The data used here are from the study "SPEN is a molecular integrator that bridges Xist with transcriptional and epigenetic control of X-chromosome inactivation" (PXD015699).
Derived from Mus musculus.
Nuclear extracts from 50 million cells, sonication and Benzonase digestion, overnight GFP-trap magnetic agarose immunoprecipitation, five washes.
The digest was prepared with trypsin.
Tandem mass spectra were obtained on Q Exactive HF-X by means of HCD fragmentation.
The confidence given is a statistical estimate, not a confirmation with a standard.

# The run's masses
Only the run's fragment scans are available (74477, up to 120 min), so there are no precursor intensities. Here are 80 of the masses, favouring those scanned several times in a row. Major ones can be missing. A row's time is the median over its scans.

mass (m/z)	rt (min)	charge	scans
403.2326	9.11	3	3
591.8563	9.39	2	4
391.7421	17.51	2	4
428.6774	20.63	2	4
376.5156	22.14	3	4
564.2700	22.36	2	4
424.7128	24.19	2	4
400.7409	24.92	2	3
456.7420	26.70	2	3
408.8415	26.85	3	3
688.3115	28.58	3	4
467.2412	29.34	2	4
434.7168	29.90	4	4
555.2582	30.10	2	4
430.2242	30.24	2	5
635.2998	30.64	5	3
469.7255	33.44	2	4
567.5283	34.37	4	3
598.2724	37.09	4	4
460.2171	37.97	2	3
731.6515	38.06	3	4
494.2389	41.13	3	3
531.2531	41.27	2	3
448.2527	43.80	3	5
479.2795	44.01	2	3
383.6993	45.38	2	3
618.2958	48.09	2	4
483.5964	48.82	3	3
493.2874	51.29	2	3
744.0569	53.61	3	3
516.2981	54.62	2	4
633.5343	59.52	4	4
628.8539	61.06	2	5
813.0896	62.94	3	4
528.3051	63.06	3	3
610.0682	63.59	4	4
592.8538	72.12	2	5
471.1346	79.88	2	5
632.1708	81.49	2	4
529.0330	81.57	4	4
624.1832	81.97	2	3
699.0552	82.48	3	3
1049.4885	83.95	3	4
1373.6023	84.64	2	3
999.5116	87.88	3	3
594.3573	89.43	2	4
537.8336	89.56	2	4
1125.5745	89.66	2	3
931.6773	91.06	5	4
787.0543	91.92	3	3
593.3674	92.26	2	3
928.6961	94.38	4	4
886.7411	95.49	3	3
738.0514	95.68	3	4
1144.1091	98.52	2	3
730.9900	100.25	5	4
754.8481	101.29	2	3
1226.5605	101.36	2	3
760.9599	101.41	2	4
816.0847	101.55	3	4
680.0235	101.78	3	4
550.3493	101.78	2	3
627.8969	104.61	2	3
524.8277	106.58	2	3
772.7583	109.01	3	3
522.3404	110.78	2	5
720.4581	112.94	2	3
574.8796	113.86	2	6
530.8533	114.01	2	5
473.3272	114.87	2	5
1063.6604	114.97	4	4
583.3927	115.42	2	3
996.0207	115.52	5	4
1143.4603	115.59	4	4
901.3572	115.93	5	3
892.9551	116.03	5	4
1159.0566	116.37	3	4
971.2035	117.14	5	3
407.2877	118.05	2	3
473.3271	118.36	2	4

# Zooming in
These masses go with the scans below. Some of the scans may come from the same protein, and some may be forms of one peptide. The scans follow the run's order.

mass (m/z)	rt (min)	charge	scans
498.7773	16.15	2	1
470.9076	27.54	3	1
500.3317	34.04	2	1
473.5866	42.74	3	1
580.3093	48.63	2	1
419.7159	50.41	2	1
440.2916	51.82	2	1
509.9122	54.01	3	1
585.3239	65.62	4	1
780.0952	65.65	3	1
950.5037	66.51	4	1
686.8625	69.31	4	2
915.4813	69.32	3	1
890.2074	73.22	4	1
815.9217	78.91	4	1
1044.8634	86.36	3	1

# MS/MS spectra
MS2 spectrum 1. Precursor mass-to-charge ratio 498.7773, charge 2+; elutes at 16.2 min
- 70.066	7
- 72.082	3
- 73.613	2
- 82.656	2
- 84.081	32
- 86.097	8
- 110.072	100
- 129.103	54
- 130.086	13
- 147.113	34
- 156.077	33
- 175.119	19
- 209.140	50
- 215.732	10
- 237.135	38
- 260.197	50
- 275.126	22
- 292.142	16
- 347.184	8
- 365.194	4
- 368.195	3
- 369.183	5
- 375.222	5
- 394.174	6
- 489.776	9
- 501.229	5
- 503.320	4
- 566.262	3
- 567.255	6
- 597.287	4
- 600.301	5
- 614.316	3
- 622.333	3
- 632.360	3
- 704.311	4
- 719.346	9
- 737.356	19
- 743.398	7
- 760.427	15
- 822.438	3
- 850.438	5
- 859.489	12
Annotated peaks: imm(V) (72.082) | imm(K-NH3) (84.081) | imm(L/I) (86.097) | imm(H) (110.072) | y1-H2O (129.103) | y1-NH3 (130.086) | y1 (147.113) | a2 (209.140) | b2 (237.135) | y2 (260.197) | b3-H2O (347.184) | b3 (365.194) | b6²⁺ (369.183) | y3 (375.222) | precursor-H2O²⁺ (489.776) | int. QEKD (501.229) | y4 (503.320) | b5 (622.333) | y5 (632.360) | b6-H2O (719.346) | b6 (737.356) | y6-NH3 (743.398) | y6 (760.427) | b7 (850.438) | y7 (859.489)
Hits:
1) HVQEKDLK (99%)
From: RNA-binding region-containing protein 3 (Rnpc3, Q3UZ01)

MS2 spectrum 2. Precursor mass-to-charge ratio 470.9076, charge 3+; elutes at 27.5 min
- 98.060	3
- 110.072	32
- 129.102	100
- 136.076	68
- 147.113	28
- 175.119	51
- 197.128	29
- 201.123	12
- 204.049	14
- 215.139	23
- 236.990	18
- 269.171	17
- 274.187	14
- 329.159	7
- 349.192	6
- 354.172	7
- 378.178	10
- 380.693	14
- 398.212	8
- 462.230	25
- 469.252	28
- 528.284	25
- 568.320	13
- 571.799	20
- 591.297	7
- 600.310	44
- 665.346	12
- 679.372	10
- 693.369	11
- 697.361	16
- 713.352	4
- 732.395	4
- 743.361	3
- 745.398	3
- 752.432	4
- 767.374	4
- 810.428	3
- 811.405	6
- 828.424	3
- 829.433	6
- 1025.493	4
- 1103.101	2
Annotated peaks: y1 (175.119) | y3-H2O (329.159) | y6²⁺ (349.192) | y10²⁺ (528.284) | y11²⁺ (571.799) | y12-H2O²⁺ (591.297) | y6-H2O (679.372) | y7-NH3 (767.374) | b10 (811.405)
Hits:
1) GGPGSASLSPPRGDR (90%)
From: RNA-binding region-containing protein 3 (Rnpc3, Q3UZ01)

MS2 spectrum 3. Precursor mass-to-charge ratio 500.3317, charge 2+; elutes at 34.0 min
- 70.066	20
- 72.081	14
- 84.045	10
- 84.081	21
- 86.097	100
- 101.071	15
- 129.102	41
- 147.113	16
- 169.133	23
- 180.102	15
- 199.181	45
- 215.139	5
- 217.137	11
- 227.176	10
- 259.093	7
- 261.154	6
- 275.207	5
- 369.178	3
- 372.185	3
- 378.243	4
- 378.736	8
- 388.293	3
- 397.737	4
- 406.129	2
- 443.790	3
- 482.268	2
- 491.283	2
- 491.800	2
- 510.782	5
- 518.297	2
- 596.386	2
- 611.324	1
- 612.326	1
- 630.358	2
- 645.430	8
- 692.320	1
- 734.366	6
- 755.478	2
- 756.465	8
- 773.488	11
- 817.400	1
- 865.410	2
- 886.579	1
Annotated peaks: imm(Q-NH3) (84.045) | imm(K-NH3) (84.081) | imm(L/I) (86.097) | imm(Q) (101.071) | y1-H2O (129.102) | y1 (147.113) | a2 (199.181) | b2 (227.176) | y2 (275.207) | y7-H2O²⁺ (378.243) | y7-NH3²⁺ (378.736) | y3 (388.293) | y8²⁺ (443.790) | y6 (645.430) | y7-H2O (755.478) | y7-NH3 (756.465) | y7 (773.488) | y8 (886.579)
Hits:
1) LIQGSILKK (99%)
From: Proliferating cell nuclear antigen (Pcna, P17918)

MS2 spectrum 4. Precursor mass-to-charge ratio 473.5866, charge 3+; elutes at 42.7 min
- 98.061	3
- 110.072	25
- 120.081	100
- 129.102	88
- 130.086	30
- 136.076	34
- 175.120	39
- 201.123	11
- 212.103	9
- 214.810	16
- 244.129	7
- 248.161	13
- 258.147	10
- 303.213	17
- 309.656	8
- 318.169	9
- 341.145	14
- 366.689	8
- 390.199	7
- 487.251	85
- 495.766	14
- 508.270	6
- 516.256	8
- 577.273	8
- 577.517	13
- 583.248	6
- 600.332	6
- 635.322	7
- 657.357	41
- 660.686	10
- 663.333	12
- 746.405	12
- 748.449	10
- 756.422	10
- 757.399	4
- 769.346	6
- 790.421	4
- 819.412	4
Annotated peaks: imm(F) (120.081) | y1-H2O (129.102) | y1-NH3 (130.086) | int. PN (212.103) | y4²⁺ (244.129) | y2-H2O (258.147) | int. PNE (341.145) | y3 (390.199) | y4 (487.251) | b5 (516.256) | y5 (600.332) | y6 (657.357) | b6 (663.333) | y7 (756.422) | b8 (819.412)
Hits:
1) MKGQAFVGLPNEK (99%)
From: RNA-binding region-containing protein 3 (Rnpc3, Q3UZ01)

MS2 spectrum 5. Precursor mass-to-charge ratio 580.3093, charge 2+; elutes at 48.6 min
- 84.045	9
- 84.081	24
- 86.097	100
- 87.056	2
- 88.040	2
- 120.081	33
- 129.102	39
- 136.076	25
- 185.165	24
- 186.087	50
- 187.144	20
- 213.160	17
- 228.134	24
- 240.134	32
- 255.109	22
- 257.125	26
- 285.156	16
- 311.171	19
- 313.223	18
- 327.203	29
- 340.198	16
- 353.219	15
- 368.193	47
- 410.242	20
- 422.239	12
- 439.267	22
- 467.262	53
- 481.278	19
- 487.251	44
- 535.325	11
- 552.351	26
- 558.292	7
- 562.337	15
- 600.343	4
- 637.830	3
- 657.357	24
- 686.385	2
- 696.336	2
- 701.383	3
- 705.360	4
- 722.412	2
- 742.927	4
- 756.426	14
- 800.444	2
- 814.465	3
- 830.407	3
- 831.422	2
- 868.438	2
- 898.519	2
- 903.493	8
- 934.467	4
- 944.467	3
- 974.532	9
Relative to scan 4, this peptide measures about 259.13 Da lighter. The peaks in common include that scan's y4, y6 and y7. Moved by the same mass: that scan's b5 to 257.125 (b3 here).
Annotated peaks: imm(E-H2O) (84.045) | imm(K-NH3) (84.081) | imm(L/I) (86.097) | imm(N) (87.056) | imm(F) (120.081) | y1-H2O (129.102) | b2 (186.087) | b3 (257.125) | y4 (487.251) | y6 (657.357) | y7 (756.426) | y8 (903.493) | y9 (974.532)
Hits:
1) GQAFVGLPNEK (99%)
From: RNA-binding region-containing protein 3 (Rnpc3, Q3UZ01)

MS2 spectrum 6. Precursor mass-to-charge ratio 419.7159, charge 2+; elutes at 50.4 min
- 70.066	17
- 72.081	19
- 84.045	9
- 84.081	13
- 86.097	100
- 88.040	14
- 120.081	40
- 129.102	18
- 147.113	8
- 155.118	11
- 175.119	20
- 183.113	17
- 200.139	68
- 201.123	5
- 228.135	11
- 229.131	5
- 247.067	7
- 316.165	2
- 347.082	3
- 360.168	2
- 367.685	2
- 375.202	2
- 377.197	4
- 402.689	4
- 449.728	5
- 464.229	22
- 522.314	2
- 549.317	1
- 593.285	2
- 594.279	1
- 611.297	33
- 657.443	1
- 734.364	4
Annotated peaks: imm(L/I) (86.097) | imm(F) (120.081) | y1 (175.119) | a2 (200.139) | b2 (228.135) | y2-NH3 (229.131) | y3-NH3 (360.168) | b3 (375.202) | y3 (377.197) | y4 (464.229) | y5 (611.297)
Hits:
1) NLFSMAR (99%)
From: AT-rich interactive domain-containing protein 3B (Arid3b, Q9Z1N7)

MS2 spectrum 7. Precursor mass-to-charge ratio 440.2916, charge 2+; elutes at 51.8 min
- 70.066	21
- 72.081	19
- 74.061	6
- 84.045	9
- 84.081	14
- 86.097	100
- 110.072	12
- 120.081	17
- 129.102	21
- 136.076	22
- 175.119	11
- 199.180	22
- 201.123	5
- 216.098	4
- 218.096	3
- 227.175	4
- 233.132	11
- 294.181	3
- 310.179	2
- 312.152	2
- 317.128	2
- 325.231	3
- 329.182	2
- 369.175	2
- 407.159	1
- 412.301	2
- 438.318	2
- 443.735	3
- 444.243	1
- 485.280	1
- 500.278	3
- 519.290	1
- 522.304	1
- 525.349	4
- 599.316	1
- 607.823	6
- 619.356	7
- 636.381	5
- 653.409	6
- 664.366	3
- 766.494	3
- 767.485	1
Annotated peaks: imm(Q-NH3) (84.045) | imm(L/I) (86.097) | a2 (199.180) | b2 (227.175) | y5 (525.349) | y6-NH3 (636.381) | y6 (653.409) | y7 (766.494)
Hits:
1) LIQGSILK(+8) (45%)
From: Proliferating cell nuclear antigen (Pcna, P17918), if the peptide is right

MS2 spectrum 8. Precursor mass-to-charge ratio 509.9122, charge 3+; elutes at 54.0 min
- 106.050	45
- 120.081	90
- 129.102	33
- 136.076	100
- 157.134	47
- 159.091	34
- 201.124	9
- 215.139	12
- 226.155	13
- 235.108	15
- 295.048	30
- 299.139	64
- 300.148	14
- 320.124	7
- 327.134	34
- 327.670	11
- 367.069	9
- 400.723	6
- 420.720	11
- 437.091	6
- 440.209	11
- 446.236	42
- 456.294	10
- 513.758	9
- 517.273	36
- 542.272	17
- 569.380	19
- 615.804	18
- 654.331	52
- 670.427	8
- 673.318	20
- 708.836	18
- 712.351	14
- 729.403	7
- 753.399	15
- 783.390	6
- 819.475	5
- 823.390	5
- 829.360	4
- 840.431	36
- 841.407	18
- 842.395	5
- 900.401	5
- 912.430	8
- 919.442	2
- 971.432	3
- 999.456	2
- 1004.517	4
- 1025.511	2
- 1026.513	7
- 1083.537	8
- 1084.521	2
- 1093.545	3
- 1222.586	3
Annotated peaks: y1 (106.050) | imm(Y) (136.076) | a2 (299.139) | b2 (327.134) | int. PKIEDE (712.351) | y9-H2O (999.456) | b9 (1093.545) | b10 (1222.586)
Hits:
1) YYLAPKIEDEEAS (90%)
From: Proliferating cell nuclear antigen (Pcna, P17918)
Likely also present: IADFGWSVHAPSSR (3+), giving y4 (446.236) | y5 (517.273) | y6 (654.331) | y7 (753.399) | y8 (840.431) | y9 (1026.513) | y10 (1083.537) | b10 (1084.521)

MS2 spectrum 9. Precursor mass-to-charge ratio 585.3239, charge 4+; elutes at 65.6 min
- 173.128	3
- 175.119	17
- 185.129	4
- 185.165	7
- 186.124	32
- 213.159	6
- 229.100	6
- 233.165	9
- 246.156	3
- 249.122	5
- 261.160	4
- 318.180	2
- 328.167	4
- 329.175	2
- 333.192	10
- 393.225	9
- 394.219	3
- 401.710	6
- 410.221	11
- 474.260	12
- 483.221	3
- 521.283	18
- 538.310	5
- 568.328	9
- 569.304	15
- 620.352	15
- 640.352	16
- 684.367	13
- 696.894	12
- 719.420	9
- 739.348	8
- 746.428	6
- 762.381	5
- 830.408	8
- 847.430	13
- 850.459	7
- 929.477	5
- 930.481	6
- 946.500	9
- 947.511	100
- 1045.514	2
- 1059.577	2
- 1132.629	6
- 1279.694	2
Annotated peaks: y1 (175.119) | b2 (185.129) | int. VL-CO (185.165) | int. GK (186.124) | int. VL (213.159) | int. PM (229.100) | int. LF-CO (233.165) | y2 (246.156) | int. LF (261.160) | int. LFG (318.180) | int. PMV (328.167) | int. FGK (333.192) | y3 (393.225) | y8²⁺ (474.260) | y4 (521.283) | y9²⁺ (538.310) | y5 (620.352) | y11²⁺ (640.352) | b7 (684.367) | y12²⁺ (696.894) | y6 (719.420) | y13²⁺ (746.428) | b8-NH3 (830.408) | b8 (847.430) | y7 (850.459) | b9-NH3 (929.477) | y8-NH3 (930.481) | b9 (946.500) | y8 (947.511) | b10 (1059.577) | y10 (1132.629) | y11 (1279.694)
Hits:
1) ALKEANGYVLFGKPMVVQFAR (99%)
From: RNA-binding region-containing protein 3 (Rnpc3, Q3UZ01)

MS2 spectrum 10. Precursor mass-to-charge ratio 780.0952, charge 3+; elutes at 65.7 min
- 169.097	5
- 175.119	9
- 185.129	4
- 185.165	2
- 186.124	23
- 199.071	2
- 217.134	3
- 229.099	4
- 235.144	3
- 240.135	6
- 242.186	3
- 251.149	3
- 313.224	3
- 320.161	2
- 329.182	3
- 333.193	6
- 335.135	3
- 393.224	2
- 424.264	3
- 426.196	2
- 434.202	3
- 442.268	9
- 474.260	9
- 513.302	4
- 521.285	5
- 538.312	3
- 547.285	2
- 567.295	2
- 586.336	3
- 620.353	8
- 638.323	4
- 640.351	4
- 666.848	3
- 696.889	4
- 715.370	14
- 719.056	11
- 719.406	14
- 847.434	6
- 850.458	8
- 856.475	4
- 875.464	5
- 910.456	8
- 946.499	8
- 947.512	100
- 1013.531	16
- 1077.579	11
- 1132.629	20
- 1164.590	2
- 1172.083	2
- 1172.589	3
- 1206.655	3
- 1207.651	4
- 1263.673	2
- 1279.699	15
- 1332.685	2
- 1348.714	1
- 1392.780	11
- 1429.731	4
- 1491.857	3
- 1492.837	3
Same neutral mass as scan 9, in a different charge state and at about the same time. Shared peaks include scan 9's y7, y8, y8²⁺, y9²⁺, y10, y11, y11²⁺ and y12²⁺.
Annotated peaks: y1 (175.119) | b2 (185.129) | int. GK (186.124) | int. PM (229.099) | int. LK (242.186) | b3 (313.224) | int. GYV (320.161) | int. KEA (329.182) | int. FGK (333.193) | int. NGY (335.135) | y3 (393.224) | int. NGYV (434.202) | b4 (442.268) | y8²⁺ (474.260) | b5 (513.302) | y4 (521.285) | y9²⁺ (538.312) | y5 (620.353) | y11²⁺ (640.351) | y12²⁺ (696.889) | b8 (847.434) | y7 (850.458) | y15²⁺ (856.475) | b9 (946.499) | y8 (947.512) | y18²⁺ (1013.531) | y19²⁺ (1077.579) | y10 (1132.629) | b11 (1206.655) | b11 isotope (1207.651) | b12 (1263.673) | y11 (1279.699) | y12 (1392.780) | y13 (1491.857)
Hits:
1) ALKEANGYVLFGKPMVVQFAR (99%)
From: RNA-binding region-containing protein 3 (Rnpc3, Q3UZ01)

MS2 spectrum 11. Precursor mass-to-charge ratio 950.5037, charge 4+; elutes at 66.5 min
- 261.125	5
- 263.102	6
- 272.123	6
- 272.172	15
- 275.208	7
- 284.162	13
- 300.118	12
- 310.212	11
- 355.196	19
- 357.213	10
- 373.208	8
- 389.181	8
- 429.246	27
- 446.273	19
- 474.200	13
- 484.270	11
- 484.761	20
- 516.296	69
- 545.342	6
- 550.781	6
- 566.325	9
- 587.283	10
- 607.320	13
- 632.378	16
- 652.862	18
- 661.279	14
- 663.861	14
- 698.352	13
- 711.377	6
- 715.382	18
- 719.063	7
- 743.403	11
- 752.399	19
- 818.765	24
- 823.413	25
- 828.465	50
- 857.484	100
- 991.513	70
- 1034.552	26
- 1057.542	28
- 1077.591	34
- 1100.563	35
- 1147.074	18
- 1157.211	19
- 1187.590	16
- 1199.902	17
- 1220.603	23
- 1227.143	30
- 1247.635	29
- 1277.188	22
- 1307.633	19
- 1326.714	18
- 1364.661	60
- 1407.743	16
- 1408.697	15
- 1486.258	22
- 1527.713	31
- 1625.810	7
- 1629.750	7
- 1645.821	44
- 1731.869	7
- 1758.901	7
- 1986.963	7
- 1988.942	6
Annotated peaks: int. FD (263.102) | int. PSS (272.123) | y2 (275.208) | int. PSD (300.118) | int. PVL (310.212) | b3 (357.213) | y8²⁺ (429.246) | y4 (446.273) | int. DMLN (474.200) | y9-H2O²⁺ (484.270) | y9-NH3²⁺ (484.761) | y5 (545.342) | y10²⁺ (550.781) | y6 (632.378) | int. PSDVFD (661.279) | b6-NH3 (698.352) | b6 (715.382) | y7-NH3 (743.403) | y15²⁺ (823.413) | b7 (828.465) | y8 (857.484) | y19²⁺ (1034.552) | b20²⁺ (1077.591) | y10 (1100.563) | b23²⁺ (1227.143) | y11 (1247.635) | b26²⁺ (1407.743) | y28²⁺ (1486.258) | y15 (1645.821) | b16 (1731.869) | y16 (1758.901)
Hits:
1) IKDMLNIPSSASHSLHPVLLPSDVFDQPQSVGNKK (90%)
From: RNA-binding region-containing protein 3 (Rnpc3, Q3UZ01)
Likely also present: VTTAYGSYQDANIPFPR (2+), giving y2 (272.172) | b4 (373.208) | y4 (516.296) | y9 (1057.542) | y10 (1220.603) | y11 (1307.633) | y12 (1364.661) | y13 (1527.713)

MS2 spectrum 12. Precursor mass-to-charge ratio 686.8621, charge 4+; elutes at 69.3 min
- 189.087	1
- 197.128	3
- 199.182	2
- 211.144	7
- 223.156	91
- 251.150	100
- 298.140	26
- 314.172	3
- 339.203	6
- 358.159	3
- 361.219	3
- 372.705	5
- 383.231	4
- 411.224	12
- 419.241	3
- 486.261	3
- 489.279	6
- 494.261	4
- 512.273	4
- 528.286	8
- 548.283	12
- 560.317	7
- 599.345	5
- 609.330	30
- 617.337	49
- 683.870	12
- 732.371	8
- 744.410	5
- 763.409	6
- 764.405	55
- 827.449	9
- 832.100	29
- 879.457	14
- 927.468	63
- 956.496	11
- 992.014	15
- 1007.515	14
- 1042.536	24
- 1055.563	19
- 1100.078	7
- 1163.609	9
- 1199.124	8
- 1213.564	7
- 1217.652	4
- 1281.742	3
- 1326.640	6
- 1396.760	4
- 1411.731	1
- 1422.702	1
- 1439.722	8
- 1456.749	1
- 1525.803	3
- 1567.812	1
Annotated peaks: int. LP (211.144) | a2 (223.156) | b2 (251.150) | int. PAE (298.140) | int. AEL (314.172) | int. EDL (358.159) | y3 (361.219) | b7-H2O²⁺ (372.705) | int. LPAE (411.224) | b4 (419.241) | y4 (489.279) | int. PAELT (512.273) | y9²⁺ (528.286) | b5 (548.283) | y5 (560.317) | y6 (617.337) | b7-H2O (744.410) | y13²⁺ (763.409) | y7 (764.405) | y14²⁺ (827.449) | y22³⁺ (832.100) | y8 (927.468) | y16²⁺ (956.496) | y17²⁺ (992.014) | y18²⁺ (1042.536) | y9 (1055.563) | y20²⁺ (1163.609) | y21²⁺ (1199.124) | y11 (1281.742) | y12 (1396.760) | y13 (1525.803)
Hits:
1) HLPAELTAEEKEDLLKYFGAQSVR (99%)
From: RNA-binding region-containing protein 3 (Rnpc3, Q3UZ01)

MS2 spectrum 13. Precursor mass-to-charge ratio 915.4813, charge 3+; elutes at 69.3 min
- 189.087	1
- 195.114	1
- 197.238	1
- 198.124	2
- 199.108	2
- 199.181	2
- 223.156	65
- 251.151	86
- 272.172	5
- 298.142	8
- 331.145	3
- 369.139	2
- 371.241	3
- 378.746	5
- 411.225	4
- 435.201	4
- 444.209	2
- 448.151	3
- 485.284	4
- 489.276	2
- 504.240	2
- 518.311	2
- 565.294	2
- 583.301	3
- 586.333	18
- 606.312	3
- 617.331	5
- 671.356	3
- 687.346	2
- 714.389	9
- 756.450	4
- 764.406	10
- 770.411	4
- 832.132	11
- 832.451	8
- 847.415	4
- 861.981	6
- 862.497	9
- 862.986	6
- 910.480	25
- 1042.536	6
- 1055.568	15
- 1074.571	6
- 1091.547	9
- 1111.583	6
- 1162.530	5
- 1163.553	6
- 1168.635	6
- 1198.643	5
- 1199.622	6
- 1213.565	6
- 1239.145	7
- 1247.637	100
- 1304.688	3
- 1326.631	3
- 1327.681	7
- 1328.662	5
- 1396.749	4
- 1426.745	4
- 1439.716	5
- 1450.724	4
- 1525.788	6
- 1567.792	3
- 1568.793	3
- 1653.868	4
The same neutral mass as scan 12, at another charge and at about the same time. Recurring here: scan 12's b2, y4, y6, y7, y9, y12, y13 and y18²⁺.
Annotated peaks: a2 (223.156) | b2 (251.151) | y4 (489.276) | y6 (617.331) | y7 (764.406) | y18²⁺ (1042.536) | y9 (1055.568) | b10 (1091.547) | y10 (1168.635) | y22-NH3²⁺ (1239.145) | y22²⁺ (1247.637) | y12 (1396.749) | y13 (1525.788) | y14 (1653.868)
Hits:
1) HLPAELTAEEKEDLLKYFGAQSVR (90%)
From: RNA-binding region-containing protein 3 (Rnpc3, Q3UZ01)

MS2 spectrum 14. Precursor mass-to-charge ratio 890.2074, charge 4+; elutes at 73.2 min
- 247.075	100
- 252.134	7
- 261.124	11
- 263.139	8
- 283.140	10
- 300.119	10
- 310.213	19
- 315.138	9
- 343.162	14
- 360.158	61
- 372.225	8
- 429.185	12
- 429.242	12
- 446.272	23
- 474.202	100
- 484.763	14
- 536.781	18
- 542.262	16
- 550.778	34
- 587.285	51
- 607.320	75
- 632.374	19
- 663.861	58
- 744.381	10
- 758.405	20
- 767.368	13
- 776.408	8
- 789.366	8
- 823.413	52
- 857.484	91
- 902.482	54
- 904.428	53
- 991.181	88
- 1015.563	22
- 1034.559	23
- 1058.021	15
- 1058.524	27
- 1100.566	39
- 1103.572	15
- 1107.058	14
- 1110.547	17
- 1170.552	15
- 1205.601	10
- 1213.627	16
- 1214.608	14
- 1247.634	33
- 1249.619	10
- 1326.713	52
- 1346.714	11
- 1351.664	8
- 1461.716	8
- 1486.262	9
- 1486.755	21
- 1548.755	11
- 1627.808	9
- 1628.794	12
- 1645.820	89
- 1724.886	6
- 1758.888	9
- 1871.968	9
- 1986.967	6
Compared with scan 11, this peptide measures about 241.19 Da lighter. Shared peaks include that scan's y8²⁺, y10, y11, y15, y15²⁺, y16, y19²⁺ and y28²⁺. Shifted by that mass: that scan's b6 to 474.202 (b4 here), b7 to 587.285 (b5 here).
Annotated peaks: b2 (247.075) | int. PSD (300.119) | int. PVL (310.213) | int. PSSA (343.162) | b3 (360.158) | y3-NH3 (372.225) | y8²⁺ (429.242) | y4 (446.272) | b4 (474.202) | y9-NH3²⁺ (484.763) | b5 (587.285) | y6 (632.374) | y15²⁺ (823.413) | y8 (857.484) | y28³⁺ (991.181) | y19²⁺ (1034.559) | y10 (1100.566) | y11 (1247.634) | y12 (1346.714) | y13 (1461.716) | y28²⁺ (1486.262) | y28²⁺ isotope (1486.755) | y14 (1548.755) | y15-H2O (1627.808) | y15-NH3 (1628.794) | y15 (1645.820) | y16 (1758.888) | y17 (1871.968)
Hits:
1) DMLNIPSSASHSLHPVLLPSDVFDQPQSVGNKK (99%)
From: RNA-binding region-containing protein 3 (Rnpc3, Q3UZ01)

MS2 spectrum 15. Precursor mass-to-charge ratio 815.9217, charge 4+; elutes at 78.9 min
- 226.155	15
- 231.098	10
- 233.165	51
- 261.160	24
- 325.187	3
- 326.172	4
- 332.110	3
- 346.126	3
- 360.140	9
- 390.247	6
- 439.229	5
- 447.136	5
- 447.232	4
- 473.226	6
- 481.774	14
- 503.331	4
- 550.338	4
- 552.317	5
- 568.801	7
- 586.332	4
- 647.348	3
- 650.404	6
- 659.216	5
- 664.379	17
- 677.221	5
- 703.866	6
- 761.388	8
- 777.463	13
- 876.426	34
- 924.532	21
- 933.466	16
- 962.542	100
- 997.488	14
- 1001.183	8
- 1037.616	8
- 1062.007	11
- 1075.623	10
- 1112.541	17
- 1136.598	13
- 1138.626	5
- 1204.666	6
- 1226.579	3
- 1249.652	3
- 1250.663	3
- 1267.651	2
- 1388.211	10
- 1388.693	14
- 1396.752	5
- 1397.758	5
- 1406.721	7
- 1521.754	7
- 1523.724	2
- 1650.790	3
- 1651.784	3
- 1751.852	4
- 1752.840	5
Annotated peaks: int. PK (226.155) | int. TE (231.098) | a2 (233.165) | b2 (261.160) | int. PNL (325.187) | int. EDS (332.110) | int. TED (346.126) | int. TEE (360.140) | y3 (390.247) | int. PNLN (439.229) | int. EDSD (447.136) | int. ITEE (473.226) | y8²⁺ (481.774) | y4 (503.331) | int. PKPNL (550.338) | int. PNLNI (552.317) | y5 (650.404) | int. PKPNLN (664.379) | y12²⁺ (703.866) | y13²⁺ (761.388) | y15²⁺ (876.426) | b8 (924.532) | y8 (962.542) | y17²⁺ (997.488) | b9 (1037.616) | y18²⁺ (1062.007) | y9 (1075.623) | y19²⁺ (1112.541) | y10 (1204.666) | b11-NH3 (1250.663) | b12 (1396.752) | b12 isotope (1397.758) | y12 (1406.721) | y13 (1521.754) | y14 (1650.790) | y14 isotope (1651.784) | y15 (1751.852)
Hits:
1) IFPKPNLNITEEITEDSDEIPSQFISRK (99%)
From: RNA-binding region-containing protein 3 (Rnpc3, Q3UZ01)

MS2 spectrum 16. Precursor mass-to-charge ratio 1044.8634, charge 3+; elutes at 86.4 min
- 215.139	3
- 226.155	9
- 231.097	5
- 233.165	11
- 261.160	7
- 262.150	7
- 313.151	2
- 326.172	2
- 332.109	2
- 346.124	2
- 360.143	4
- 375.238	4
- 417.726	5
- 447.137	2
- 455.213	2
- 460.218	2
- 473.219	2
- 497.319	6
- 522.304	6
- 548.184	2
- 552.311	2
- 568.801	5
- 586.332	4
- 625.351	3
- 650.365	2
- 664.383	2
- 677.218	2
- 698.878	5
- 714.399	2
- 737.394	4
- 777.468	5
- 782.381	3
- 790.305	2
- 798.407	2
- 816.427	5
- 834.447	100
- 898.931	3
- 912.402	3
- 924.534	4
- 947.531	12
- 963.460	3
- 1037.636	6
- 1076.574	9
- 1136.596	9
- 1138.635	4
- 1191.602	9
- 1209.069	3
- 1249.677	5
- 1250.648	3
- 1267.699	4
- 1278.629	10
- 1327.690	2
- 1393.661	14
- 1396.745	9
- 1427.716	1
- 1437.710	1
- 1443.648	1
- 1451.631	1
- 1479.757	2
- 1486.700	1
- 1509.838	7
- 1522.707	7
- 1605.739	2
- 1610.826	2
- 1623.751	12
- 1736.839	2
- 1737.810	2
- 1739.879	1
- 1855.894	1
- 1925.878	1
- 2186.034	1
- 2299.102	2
Against scan 15, this peptide measures about 128.09 Da lighter. The peaks in common include scan 15's b2, b8 and b12. Moved by the same mass, divided by the ion's charge: scan 15's y3 to 262.150 (y2 here), y4 to 375.238 (y3 here), y5 to 522.304 (y4 here), y8 to 834.447 (y7 here), y8²⁺ to 417.726 (y7²⁺ here).
Annotated peaks: int. IT (215.139) | int. PK (226.155) | int. TE (231.097) | a2 (233.165) | b2 (261.160) | y2 (262.150) | int. PSQ (313.151) | int. EDS (332.109) | int. TED (346.124) | int. TEE (360.143) | y3 (375.238) | y7²⁺ (417.726) | int. EDSD (447.137) | int. DEIP (455.213) | int. PSQF (460.218) | y4 (522.304) | int. PNLNI (552.311) | b11-H2O²⁺ (625.351) | y5 (650.365) | int. PKPNLN (664.383) | b12²⁺ (698.878) | y6 (737.394) | y7-H2O (816.427) | y7 (834.447) | b8 (924.534) | y8 (947.531) | y9 (1076.574) | y10 (1191.602) | b11-H2O (1249.677) | b11 (1267.699) | y11 (1278.629) | y12 (1393.661) | b12 (1396.745) | b25-NH3²⁺ (1427.716) | b26²⁺ (1479.757) | b13 (1509.838) | y13 (1522.707) | y14-H2O (1605.739) | y14 (1623.751) | y15 (1736.839) | b19 (2186.034) | b20 (2299.102)
Hits:
1) IFPKPNLNITEEITEDSDEIPSQFISR (99%)
From: RNA-binding region-containing protein 3 (Rnpc3, Q3UZ01)

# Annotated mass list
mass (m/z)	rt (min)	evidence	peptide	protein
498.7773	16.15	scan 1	HVQEKDLK	Rnpc3
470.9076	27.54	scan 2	GGPGSASLSPPRGDR	Rnpc3
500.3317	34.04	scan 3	LIQGSILKK	Pcna
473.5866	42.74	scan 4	MKGQAFVGLPNEK	Rnpc3
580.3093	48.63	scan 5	GQAFVGLPNEK	Rnpc3
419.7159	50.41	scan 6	NLFSMAR	Arid3b
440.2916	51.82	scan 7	LIQGSILK(+8) (only a guess)	Pcna, if the peptide is right
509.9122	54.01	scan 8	YYLAPKIEDEEAS	Pcna
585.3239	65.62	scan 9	ALKEANGYVLFGKPMVVQFAR	Rnpc3
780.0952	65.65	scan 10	ALKEANGYVLFGKPMVVQFAR	Rnpc3
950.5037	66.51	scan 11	IKDMLNIPSSASHSLHPVLLPSDVFDQPQSVGNKK	Rnpc3
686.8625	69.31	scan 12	HLPAELTAEEKEDLLKYFGAQSVR	Rnpc3
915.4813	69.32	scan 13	HLPAELTAEEKEDLLKYFGAQSVR	Rnpc3
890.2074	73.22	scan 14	DMLNIPSSASHSLHPVLLPSDVFDQPQSVGNKK	Rnpc3
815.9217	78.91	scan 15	IFPKPNLNITEEITEDSDEIPSQFISRK	Rnpc3
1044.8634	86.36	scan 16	IFPKPNLNITEEITEDSDEIPSQFISR	Rnpc3

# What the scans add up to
- Scans 1, 2, 4, 5, 9, 10, 11, 12, 13, 14, 15 and 16: 10 peptides of RNA-binding region-containing protein 3 (Rnpc3, Q3UZ01). These scans cover residues 13-27, 33-56, 285-319, 363-390, 428-435, 463-475 and 480-500 of its 514 residues.
- Scans 3 and 8: 2 peptides of Proliferating cell nuclear antigen (Pcna, P17918). These scans cover residues 6-14 and 249-261 of its 261 residues. Scan 7 may belong here too.